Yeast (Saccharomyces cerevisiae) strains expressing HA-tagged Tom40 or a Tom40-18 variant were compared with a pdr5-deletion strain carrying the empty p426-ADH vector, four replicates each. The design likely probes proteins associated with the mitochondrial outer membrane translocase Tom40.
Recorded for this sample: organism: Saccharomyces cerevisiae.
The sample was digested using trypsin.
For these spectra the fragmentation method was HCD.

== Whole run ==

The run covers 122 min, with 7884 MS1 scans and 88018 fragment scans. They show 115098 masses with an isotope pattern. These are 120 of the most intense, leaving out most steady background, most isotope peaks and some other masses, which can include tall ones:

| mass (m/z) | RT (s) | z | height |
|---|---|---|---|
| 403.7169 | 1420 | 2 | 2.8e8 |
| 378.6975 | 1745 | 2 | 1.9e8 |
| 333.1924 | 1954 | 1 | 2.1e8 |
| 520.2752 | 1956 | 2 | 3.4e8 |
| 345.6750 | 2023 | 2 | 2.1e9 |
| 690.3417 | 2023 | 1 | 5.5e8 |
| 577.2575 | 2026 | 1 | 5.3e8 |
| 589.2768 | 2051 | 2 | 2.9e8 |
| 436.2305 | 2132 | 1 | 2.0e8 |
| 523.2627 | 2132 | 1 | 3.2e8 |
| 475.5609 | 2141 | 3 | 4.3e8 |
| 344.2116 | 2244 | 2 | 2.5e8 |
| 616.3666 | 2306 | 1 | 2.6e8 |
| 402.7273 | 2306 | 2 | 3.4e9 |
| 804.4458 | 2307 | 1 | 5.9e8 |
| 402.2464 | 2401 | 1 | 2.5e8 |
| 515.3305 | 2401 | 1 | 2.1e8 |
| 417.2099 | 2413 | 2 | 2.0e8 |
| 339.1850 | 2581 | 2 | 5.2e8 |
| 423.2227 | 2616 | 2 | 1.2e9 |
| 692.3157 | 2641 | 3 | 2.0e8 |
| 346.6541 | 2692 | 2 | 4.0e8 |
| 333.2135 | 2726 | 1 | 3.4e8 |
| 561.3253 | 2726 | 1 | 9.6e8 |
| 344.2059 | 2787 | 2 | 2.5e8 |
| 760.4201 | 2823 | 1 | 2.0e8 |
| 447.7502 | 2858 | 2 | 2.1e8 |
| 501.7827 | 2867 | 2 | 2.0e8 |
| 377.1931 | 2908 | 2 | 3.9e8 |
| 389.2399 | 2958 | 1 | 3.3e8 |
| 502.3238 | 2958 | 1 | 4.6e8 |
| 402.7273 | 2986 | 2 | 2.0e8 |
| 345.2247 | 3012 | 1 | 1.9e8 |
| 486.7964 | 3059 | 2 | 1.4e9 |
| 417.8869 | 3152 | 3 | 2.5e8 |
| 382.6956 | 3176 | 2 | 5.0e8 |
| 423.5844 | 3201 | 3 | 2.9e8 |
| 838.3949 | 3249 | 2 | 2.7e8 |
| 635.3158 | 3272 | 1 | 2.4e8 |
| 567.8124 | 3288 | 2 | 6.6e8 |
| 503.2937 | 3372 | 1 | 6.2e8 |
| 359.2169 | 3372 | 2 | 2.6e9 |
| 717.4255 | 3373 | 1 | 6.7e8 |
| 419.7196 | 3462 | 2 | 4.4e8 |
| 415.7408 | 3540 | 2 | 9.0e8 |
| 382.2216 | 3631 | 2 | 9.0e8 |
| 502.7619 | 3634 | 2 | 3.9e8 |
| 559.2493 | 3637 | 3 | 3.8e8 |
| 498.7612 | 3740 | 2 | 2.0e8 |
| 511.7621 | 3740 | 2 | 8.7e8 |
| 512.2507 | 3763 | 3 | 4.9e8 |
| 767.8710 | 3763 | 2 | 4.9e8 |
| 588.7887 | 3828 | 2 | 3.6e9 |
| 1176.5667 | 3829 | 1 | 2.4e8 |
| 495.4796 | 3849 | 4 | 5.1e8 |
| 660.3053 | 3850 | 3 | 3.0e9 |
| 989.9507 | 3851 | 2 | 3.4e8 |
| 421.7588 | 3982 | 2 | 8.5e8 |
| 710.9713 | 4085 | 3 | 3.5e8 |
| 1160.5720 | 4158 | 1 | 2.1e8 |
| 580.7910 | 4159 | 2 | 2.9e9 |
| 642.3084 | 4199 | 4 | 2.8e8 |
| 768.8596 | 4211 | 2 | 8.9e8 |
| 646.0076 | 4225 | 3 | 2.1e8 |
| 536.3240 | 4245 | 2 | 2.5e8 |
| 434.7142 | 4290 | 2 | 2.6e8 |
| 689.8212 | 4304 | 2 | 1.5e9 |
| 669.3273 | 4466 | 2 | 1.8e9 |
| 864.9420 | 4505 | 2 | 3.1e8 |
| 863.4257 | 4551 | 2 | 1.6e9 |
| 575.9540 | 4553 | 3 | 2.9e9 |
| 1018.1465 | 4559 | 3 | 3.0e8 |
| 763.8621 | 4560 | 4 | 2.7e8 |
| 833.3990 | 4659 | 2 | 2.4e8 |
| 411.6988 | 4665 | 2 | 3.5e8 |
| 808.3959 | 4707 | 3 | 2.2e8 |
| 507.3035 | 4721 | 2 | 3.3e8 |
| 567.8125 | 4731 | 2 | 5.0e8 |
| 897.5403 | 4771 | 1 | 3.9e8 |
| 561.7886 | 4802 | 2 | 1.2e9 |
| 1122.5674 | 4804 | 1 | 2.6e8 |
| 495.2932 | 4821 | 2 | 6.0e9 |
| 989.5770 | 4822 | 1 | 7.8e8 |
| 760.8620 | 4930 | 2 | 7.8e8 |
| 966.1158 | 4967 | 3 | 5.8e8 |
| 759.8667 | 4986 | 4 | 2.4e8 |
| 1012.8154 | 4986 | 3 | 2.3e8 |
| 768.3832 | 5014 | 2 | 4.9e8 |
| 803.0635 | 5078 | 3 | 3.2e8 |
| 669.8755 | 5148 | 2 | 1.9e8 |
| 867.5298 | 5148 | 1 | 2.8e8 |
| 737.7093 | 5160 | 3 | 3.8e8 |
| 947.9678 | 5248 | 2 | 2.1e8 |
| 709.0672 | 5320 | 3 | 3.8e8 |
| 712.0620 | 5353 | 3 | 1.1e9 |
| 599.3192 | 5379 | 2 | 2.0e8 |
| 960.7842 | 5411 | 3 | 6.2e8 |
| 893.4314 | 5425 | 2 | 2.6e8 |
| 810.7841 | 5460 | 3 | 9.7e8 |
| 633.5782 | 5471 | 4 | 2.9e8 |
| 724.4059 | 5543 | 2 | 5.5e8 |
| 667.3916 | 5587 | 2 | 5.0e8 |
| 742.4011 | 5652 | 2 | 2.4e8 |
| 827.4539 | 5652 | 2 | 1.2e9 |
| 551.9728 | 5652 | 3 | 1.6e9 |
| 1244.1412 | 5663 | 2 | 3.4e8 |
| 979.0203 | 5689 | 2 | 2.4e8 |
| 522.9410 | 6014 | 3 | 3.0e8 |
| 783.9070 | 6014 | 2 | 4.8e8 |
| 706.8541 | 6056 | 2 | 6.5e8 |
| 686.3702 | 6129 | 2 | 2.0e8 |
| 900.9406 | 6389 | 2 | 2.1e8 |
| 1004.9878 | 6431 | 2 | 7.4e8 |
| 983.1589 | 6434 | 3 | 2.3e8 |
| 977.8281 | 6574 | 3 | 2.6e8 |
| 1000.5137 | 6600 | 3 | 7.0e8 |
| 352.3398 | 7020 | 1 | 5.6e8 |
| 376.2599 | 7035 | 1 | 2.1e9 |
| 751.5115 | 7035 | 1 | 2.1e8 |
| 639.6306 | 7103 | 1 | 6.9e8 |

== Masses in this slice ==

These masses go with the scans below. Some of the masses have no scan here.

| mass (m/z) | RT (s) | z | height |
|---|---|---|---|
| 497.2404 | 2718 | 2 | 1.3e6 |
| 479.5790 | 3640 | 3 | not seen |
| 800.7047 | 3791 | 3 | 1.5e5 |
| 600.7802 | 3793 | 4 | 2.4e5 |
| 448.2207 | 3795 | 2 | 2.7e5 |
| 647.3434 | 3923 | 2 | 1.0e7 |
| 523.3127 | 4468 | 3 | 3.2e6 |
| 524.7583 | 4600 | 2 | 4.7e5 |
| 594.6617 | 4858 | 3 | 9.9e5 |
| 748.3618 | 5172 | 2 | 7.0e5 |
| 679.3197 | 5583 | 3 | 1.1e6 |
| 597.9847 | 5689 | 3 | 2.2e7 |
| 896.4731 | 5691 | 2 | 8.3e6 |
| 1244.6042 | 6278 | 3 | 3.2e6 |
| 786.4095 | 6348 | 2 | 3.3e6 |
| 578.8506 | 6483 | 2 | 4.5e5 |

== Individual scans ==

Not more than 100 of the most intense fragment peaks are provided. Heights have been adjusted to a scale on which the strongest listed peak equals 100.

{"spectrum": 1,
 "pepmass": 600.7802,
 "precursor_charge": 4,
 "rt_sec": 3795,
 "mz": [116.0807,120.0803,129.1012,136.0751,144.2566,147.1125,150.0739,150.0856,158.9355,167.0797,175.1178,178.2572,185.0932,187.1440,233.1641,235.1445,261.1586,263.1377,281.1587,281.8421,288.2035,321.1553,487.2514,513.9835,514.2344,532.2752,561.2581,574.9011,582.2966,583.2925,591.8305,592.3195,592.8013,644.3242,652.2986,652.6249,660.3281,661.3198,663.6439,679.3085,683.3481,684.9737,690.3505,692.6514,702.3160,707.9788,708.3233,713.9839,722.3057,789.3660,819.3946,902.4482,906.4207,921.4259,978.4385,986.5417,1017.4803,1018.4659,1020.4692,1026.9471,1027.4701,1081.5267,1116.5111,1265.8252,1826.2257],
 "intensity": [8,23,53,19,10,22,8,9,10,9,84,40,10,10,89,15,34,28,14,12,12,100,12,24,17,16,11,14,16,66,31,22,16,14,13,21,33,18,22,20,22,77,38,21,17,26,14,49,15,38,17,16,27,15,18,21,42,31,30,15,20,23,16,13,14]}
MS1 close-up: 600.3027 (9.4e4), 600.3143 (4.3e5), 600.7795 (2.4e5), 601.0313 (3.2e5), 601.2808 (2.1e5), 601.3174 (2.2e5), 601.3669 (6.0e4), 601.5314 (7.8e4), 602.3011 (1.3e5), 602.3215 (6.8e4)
Best hit: IFSPDSEKDM[Oxidation]LTNSEEGSNKR
Match confidence: 99%
Identified fragments:
- y1, 175.1178
- y5++, 281.1587
- y6, 690.3505
- y7, 819.3946
- y8, 906.4207
- y9, 1020.4692
- y10++, 561.2581
- y17++, 978.4385
- y17+++, 652.6249
- y18++, 1026.9471
- y18+++, 684.9737
- y18++++, 513.9835
- y19+++, 713.9839
- b2, 261.1586
- a2, 233.1641
- immonium F, 120.0803
- y18++++ iso1, 514.2344

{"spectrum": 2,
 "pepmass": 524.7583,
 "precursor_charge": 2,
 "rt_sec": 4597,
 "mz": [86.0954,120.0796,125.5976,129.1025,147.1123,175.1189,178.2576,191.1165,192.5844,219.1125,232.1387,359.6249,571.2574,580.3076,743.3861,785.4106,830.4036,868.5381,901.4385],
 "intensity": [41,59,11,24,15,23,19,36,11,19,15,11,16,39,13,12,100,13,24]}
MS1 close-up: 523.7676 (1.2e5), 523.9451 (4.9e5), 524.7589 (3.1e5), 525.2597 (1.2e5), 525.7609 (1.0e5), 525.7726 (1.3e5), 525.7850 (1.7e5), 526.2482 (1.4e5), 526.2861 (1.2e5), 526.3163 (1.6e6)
Best hit: FASYYLER
Match confidence: 99%
Identified fragments:
- y1, 175.1189
- y4, 580.3076
- y6, 830.4036
- y7, 901.4385
- b2, 219.1125
- a2, 191.1165
- immonium L/I, 86.0954
- immonium F, 120.0796

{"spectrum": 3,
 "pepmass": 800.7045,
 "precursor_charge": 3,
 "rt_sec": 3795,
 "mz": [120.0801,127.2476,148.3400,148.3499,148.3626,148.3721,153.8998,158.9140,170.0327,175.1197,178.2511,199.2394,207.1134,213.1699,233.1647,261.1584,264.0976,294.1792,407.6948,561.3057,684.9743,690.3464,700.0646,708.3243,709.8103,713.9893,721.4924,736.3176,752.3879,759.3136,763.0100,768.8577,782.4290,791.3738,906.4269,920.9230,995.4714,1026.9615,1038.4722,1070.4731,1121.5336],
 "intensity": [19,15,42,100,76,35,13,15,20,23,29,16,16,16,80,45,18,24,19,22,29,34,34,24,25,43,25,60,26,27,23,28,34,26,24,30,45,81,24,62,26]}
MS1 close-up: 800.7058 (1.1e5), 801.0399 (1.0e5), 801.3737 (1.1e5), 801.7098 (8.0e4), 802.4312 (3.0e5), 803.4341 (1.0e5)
Same neutral mass as scan 1, at another charge and at about the same time. Shared peaks include that scan's b2, y1, y6, y8, y18++, y18+++ and y19+++.
Best hit: IFSPDSEKDM[Oxidation]LTNSEEGSNKR
Match confidence: 90%
Identified fragments:
- y1, 175.1197
- y5, 561.3057
- y6, 690.3464
- y8, 906.4269
- y10, 1121.5336
- y16++, 920.9230
- y18++, 1026.9615
- y18+++, 684.9743
- y19++, 1070.4731
- y19+++, 713.9893
- y20+++, 763.0100
- b2, 261.1584
- b14++, 791.3738
- y19-CH4SO++, 1038.4722
- a2, 233.1647
- immonium F, 120.0801

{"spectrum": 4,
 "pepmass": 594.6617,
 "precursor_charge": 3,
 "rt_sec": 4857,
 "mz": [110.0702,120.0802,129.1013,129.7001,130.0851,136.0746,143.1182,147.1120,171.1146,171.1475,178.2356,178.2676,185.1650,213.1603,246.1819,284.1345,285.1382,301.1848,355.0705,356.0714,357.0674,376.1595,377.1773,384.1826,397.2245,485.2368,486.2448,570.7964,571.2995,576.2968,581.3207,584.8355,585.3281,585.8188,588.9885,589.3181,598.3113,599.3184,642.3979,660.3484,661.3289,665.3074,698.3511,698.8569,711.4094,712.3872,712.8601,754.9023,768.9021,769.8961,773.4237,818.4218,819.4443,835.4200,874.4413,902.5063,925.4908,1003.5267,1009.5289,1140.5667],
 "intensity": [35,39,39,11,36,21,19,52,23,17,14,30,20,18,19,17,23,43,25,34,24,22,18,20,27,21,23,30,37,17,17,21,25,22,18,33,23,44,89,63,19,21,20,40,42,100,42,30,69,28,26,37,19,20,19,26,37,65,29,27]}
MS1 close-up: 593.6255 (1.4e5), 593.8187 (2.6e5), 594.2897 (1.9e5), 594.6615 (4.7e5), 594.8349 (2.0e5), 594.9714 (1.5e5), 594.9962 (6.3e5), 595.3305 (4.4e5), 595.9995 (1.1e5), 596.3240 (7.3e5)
Best hit: RPTYAALTEHPWLVK
Match confidence: 99%
Identified fragments:
- y1, 147.1120
- y2, 246.1819
- y5, 642.3979
- y8, 1009.5289
- b5, 589.3181
- b6, 660.3484
- b7, 773.4237
- b9, 1003.5267
- b10, 1140.5667
- b10++, 570.7964
- b13++, 768.9021
- b14++, 818.4218
- y1-H2O, 129.1013
- y1-NH3, 130.0851
- b5-H2O, 571.2995
- precursor-NH3+++, 588.9885
- int. PWL, 397.2245
- immonium H, 110.0702
- immonium Y, 136.0746

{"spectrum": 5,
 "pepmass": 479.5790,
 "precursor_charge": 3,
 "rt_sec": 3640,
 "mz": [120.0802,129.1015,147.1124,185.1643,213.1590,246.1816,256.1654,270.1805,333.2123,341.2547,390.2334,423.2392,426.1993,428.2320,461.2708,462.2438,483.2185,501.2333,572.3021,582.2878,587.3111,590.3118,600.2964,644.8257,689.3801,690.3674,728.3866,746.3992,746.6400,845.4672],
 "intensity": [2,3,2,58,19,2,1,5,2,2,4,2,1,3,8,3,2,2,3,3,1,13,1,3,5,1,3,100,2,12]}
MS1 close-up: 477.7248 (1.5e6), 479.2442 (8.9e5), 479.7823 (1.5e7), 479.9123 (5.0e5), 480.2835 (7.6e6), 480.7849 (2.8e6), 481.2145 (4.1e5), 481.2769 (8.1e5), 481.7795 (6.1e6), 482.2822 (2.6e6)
Best hit: AWDAFVGLDNTVK selected as M+1
Match confidence: 99%
Identified fragments:
- y1, 147.1124
- y2, 246.1816
- y4, 461.2708
- y6, 689.3801
- y7, 746.3992
- y8, 845.4672
- y8++, 423.2392
- y1-H2O, 129.1015
- y7-H2O, 728.3866
- int. VGL, 270.1805
- immonium F, 120.0802

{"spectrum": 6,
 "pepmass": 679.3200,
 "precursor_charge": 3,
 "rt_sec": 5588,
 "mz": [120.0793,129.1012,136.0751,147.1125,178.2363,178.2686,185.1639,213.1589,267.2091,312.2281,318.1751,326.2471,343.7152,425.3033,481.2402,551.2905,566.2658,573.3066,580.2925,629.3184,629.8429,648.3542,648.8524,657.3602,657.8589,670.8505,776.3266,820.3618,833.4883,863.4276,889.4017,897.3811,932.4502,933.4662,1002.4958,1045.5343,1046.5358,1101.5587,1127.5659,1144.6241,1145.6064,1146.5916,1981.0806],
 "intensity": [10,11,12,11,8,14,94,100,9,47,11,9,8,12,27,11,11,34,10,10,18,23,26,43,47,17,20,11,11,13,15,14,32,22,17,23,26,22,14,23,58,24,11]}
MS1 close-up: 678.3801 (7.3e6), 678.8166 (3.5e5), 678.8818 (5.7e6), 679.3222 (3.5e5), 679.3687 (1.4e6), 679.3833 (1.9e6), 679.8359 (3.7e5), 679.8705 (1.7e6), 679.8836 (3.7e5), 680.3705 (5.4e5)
Best hit: none found

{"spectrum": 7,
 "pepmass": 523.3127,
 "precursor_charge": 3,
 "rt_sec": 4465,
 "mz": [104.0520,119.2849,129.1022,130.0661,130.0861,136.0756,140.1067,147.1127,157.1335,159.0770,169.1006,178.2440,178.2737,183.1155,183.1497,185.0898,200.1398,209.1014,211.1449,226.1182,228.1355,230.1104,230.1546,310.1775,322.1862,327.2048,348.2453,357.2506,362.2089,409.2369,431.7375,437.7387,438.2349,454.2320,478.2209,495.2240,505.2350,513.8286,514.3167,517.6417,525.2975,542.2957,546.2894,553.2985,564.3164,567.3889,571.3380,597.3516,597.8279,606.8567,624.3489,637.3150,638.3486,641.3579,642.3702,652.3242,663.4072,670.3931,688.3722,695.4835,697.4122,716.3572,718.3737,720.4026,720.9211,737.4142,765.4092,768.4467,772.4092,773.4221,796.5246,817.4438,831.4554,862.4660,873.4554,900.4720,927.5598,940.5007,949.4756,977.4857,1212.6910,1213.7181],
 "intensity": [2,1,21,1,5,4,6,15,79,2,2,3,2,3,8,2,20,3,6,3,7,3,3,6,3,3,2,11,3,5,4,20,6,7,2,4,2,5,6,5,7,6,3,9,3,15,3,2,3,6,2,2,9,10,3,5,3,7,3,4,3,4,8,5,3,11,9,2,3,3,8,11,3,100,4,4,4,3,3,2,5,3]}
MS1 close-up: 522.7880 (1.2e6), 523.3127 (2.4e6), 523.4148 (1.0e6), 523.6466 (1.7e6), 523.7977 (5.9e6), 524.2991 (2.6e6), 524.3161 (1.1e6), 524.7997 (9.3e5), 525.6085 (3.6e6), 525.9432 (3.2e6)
Best hit: KNIADVMTKPLPIK
Match confidence: 99%
Identified fragments:
- y1, 147.1127
- y3, 357.2506
- y5, 567.3889
- y6, 695.4835
- y6++, 348.2453
- y7, 796.5246
- y8, 927.5598
- y9++, 513.8286
- y10++, 571.3380
- y11, 1212.6910
- y11++, 606.8567
- y12++, 663.4072
- b5, 542.2957
- b6, 641.3579
- b7, 772.4092
- b8, 873.4554
- y1-H2O, 129.1022
- y1-NH3, 130.0861
- b2-NH3, 226.1182
- b11-NH3++, 597.8279
- precursor-NH3+++, 517.6417
- int. TKP, 327.2048
- immonium M, 104.0520

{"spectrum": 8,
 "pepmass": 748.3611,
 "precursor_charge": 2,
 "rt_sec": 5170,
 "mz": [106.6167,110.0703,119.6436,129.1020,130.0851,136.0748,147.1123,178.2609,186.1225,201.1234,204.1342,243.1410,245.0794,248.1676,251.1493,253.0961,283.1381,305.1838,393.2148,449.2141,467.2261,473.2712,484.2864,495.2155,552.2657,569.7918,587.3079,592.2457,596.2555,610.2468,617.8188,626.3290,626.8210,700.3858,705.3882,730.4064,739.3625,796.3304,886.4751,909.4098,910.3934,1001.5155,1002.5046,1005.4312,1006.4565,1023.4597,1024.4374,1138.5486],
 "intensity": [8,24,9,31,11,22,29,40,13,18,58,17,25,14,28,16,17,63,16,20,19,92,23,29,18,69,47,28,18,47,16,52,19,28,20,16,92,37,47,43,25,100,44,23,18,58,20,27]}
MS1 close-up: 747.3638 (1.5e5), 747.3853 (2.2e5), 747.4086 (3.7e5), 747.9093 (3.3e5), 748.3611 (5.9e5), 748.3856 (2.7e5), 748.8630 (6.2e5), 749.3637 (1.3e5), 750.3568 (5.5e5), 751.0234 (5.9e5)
Best hit: EDLHDWINPATGK
Match confidence: 99%
Identified fragments:
- y1, 147.1123
- y2, 204.1342
- y3, 305.1838
- y5, 473.2712
- y6, 587.3079
- y7, 700.3858
- y8, 886.4751
- y9, 1001.5155
- y10, 1138.5486
- y10++, 569.7918
- y11++, 626.3290
- b2, 245.0794
- b4, 495.2155
- b5, 610.2468
- b6, 796.3304
- b7, 909.4098
- b8, 1023.4597
- y1-H2O, 129.1020
- y1-NH3, 130.0851
- y2-H2O, 186.1225
- y11-NH3++, 617.8188
- b5-H2O, 592.2457
- b8-H2O, 1005.4312
- a4, 467.2261
- precursor-H2O++, 739.3625
- int. LH, 251.1493
- int. NPA, 283.1381
- immonium H, 110.0703

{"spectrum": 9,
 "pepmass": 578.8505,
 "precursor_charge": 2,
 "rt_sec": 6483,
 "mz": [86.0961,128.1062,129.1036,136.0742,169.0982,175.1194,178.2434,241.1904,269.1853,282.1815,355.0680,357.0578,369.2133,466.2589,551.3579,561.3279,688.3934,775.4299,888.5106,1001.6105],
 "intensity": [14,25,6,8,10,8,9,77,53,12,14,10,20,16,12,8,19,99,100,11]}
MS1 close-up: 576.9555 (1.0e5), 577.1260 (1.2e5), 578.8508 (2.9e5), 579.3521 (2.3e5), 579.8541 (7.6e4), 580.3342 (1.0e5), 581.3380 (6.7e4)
Best hit: [Acetyl]-LLSNKLALDK
Match confidence: 60%
Identified fragments:
- y8, 888.5106
- y9, 1001.6105
- b2, 269.1853
- y1-H2O, 129.1036
- a1, 128.1062
- a2, 241.1904
- immonium L/I, 86.0961

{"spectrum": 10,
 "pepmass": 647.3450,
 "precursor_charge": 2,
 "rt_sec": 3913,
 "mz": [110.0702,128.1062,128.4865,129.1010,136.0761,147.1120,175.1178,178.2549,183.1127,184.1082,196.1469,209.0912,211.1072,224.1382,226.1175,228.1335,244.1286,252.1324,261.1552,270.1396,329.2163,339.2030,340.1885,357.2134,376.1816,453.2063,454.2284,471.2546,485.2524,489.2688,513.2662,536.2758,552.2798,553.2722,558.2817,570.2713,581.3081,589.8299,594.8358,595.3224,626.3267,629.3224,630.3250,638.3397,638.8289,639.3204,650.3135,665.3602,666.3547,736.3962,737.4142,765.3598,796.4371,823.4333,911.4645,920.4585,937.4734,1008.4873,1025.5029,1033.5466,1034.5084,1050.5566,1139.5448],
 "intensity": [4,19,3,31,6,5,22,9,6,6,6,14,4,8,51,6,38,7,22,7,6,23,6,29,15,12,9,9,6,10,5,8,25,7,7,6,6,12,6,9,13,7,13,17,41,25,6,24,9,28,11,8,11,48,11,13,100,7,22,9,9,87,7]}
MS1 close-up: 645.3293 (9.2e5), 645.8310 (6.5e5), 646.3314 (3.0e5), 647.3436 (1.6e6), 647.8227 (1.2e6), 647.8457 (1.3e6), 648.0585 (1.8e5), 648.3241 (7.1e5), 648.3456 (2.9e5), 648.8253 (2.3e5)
Best hit: DKLNSAIVYDR
Match confidence: 99%
Identified fragments:
- y1, 175.1178
- y3, 453.2063
- y4, 552.2798
- y5, 665.3602
- y6, 736.3962
- y7, 823.4333
- y8, 937.4734
- y9, 1050.5566
- y10++, 589.8299
- b2, 244.1286
- b3, 357.2134
- b4, 471.2546
- b5, 558.2817
- b6, 629.3224
- y8-NH3, 920.4585
- y10-NH3++, 581.3081
- b2-H2O, 226.1175
- b3-H2O, 339.2030
- b3-NH3, 340.1885
- b4-NH3, 454.2284
- a3, 329.2163
- precursor-H2O++, 638.3397
- precursor-NH3++, 638.8289
- int. LN, 228.1335
- immonium Y, 136.0761

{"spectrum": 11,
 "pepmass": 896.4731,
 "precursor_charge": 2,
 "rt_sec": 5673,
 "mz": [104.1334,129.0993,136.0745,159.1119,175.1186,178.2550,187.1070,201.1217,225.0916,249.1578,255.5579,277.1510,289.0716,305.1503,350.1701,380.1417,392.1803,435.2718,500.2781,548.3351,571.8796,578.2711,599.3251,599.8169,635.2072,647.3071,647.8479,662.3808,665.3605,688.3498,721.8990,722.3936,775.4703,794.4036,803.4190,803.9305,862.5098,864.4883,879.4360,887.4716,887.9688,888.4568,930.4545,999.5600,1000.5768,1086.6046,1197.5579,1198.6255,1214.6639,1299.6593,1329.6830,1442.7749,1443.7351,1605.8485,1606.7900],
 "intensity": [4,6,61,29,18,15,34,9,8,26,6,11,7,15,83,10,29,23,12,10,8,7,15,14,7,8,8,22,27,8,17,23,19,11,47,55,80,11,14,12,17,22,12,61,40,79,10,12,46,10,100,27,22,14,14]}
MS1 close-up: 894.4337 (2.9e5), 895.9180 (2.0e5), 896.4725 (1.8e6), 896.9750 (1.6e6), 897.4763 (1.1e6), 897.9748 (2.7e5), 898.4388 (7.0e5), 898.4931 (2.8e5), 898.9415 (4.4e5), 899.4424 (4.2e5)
Best hit: SVYIDQSHSLNLFLR
Match confidence: 99%
Identified fragments:
- y1, 175.1186
- y3, 435.2718
- y6, 775.4703
- y7, 862.5098
- y8, 999.5600
- y9, 1086.6046
- y10, 1214.6639
- y11, 1329.6830
- y11++, 665.3605
- y12, 1442.7749
- y12++, 721.8990
- y13, 1605.8485
- y13++, 803.4190
- b2, 187.1070
- b3, 350.1701
- b5, 578.2711
- y10-NH3++, 599.3251
- y13-H2O++, 794.4036
- a2, 159.1119
- precursor-H2O++, 887.4716
- precursor-NH3++, 887.9688
- int. SL, 201.1217
- int. YID, 392.1803
- immonium Y, 136.0745

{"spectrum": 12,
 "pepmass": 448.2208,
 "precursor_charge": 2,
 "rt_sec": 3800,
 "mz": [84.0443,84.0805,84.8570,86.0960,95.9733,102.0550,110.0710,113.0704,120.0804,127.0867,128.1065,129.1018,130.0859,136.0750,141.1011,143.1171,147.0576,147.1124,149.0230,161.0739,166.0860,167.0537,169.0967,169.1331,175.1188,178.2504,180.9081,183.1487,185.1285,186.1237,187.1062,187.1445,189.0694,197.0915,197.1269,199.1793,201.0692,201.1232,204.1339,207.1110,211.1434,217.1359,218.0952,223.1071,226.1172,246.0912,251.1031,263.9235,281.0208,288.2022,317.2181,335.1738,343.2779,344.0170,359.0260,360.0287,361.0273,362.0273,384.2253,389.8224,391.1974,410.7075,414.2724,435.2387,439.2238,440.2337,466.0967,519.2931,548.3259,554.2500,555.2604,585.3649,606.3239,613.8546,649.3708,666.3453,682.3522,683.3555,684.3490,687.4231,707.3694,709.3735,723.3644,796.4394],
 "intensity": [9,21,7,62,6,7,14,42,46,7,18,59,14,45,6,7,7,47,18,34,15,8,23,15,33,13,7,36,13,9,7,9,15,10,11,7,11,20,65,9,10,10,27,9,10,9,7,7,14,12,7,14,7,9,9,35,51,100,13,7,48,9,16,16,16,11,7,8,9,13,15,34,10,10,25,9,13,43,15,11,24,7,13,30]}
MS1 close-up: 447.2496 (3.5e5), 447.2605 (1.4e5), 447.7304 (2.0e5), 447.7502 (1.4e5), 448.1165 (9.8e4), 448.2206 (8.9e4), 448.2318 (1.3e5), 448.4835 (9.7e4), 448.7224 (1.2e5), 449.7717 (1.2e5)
Best hit: GMTSKPAGF
Match confidence: 85%
Identified fragments:
- y1, 166.0860
- y2, 223.1071
- y4, 391.1974
- y5, 519.2931
- y6, 606.3239
- y7, 707.3694
- b2, 189.0694
- y8-H2O++, 410.7075
- a2, 161.0739
- immonium K-NH3, 84.0805
- immonium F, 120.0804

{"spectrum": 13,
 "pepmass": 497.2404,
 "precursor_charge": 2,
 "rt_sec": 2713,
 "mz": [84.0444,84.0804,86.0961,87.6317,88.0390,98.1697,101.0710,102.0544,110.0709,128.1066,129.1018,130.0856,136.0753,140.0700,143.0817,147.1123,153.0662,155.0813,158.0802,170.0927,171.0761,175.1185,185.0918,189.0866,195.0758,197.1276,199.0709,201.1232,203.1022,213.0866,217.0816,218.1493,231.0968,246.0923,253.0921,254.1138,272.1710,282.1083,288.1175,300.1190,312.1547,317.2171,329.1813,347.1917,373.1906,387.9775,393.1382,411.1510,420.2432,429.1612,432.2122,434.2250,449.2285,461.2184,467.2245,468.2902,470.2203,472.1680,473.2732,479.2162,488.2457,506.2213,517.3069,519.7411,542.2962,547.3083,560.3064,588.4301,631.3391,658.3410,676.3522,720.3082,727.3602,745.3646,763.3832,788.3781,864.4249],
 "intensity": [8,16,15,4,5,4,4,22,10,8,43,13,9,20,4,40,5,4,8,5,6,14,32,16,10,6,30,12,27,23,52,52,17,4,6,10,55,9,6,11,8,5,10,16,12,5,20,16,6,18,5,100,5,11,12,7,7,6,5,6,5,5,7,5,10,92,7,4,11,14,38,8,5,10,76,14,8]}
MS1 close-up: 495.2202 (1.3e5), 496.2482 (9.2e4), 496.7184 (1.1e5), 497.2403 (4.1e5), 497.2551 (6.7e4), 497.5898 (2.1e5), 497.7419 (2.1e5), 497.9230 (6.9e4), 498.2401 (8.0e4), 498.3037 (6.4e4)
Best hit: ETSELSEAK
Match confidence: 99%
Identified fragments:
- y1, 147.1123
- y2, 218.1493
- y3, 347.1917
- y4, 434.2250
- y5, 547.3083
- y6, 676.3522
- y7, 763.3832
- y8, 864.4249
- b2, 231.0968
- y1-H2O, 129.1018
- y1-NH3, 130.0856
- y2-NH3, 201.1232
- y3-H2O, 329.1813
- y6-H2O, 658.3410
- y7-H2O, 745.3646
- y7-H2O++, 373.1906
- b2-H2O, 213.0866
- b3-H2O, 300.1190
- b4-H2O, 429.1612
- a1, 102.0544
- a2, 203.1022
- int. TS-H2O, 171.0761
- int. TS, 189.0866
- int. SE-H2O, 199.0709
- int. SE, 217.0816
- int. SEA, 288.1175
- immonium E-H2O, 84.0444
- immonium K-NH3, 84.0804
- immonium L/I, 86.0961

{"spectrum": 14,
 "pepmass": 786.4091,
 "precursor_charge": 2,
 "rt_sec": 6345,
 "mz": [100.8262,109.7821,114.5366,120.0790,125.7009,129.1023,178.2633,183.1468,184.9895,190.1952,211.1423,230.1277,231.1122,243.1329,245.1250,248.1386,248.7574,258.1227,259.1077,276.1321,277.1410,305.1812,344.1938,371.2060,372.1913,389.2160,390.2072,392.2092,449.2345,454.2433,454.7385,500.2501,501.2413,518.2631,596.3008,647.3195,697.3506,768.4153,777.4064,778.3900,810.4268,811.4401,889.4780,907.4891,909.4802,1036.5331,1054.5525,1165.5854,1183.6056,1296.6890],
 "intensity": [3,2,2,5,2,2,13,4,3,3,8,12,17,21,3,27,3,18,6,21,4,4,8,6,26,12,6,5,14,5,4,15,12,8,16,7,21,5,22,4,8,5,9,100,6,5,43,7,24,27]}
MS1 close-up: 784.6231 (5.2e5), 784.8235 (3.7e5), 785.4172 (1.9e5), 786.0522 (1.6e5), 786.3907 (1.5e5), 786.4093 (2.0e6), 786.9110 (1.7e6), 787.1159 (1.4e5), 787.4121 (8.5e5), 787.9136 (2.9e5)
Best hit: no peptide assigned

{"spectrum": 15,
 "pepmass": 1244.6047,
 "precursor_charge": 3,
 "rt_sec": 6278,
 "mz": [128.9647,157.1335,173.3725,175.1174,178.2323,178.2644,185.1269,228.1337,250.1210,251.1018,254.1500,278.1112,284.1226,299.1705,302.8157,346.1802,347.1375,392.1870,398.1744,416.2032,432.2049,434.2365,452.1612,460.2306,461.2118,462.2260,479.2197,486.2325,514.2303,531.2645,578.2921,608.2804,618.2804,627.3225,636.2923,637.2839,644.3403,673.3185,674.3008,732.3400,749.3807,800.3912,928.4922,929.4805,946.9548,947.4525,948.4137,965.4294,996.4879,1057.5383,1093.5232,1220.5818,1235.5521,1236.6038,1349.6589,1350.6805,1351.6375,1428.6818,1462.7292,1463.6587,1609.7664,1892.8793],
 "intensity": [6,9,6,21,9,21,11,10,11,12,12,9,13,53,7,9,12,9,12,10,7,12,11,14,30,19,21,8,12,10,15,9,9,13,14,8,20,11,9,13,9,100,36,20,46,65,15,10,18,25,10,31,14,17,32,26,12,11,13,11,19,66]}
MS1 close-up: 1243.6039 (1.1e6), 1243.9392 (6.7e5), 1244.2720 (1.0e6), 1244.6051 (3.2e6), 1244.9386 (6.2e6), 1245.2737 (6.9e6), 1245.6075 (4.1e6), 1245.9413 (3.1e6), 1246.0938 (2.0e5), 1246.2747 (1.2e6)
Best hit: ALNYC[+71.0371]IQGTAGVSYIDVPADFIEYEKPLEGNDR
Match confidence: 90%
Identified fragments:
- y1, 175.1174
- y4, 461.2118
- y7, 800.3912
- y8, 928.4922
- y9, 1057.5383
- y10, 1220.5818
- y12, 1462.7292
- y13, 1609.7664
- y16, 1892.8793
- y16++, 946.9548
- y17++, 996.4879
- b2, 185.1269
- b3, 299.1705
- b4, 462.2260
- b5, 636.2923
- b13, 1349.6589
- y7-NH3++, 392.1870
- b5-H2O, 618.2804
- b6-NH3, 732.3400
- a2, 157.1335
- a4, 434.2365
- int. LN, 228.1337
- int. SY, 251.1018
- int. NY, 278.1112
- int. PAD, 284.1226
- int. NYC[+71.0371], 452.1612
- int. PADFIE, 673.3185
- y16++ iso1, 947.4525

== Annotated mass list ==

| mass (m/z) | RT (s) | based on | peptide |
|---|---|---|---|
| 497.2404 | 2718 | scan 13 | ETSELSEAK |
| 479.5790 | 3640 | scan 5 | AWDAFVGLDNTVK selected as M+1 |
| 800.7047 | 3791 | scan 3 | IFSPDSEKDM[Oxidation]LTNSEEGSNKR |
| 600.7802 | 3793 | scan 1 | IFSPDSEKDM[Oxidation]LTNSEEGSNKR |
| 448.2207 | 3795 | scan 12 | GMTSKPAGF |
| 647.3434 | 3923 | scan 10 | DKLNSAIVYDR |
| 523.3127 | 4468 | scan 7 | KNIADVMTKPLPIK |
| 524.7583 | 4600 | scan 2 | FASYYLER |
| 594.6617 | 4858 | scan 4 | RPTYAALTEHPWLVK |
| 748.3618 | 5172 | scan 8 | EDLHDWINPATGK |
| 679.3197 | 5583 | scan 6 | unknown |
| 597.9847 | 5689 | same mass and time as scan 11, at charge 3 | SVYIDQSHSLNLFLR |
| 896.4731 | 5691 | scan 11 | SVYIDQSHSLNLFLR |
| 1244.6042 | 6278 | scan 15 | ALNYC[+71.0371]IQGTAGVSYIDVPADFIEYEKPLEGNDR |
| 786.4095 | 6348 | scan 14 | unknown |
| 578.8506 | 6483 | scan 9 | [Acetyl]-LLSNKLALDK (uncertain) |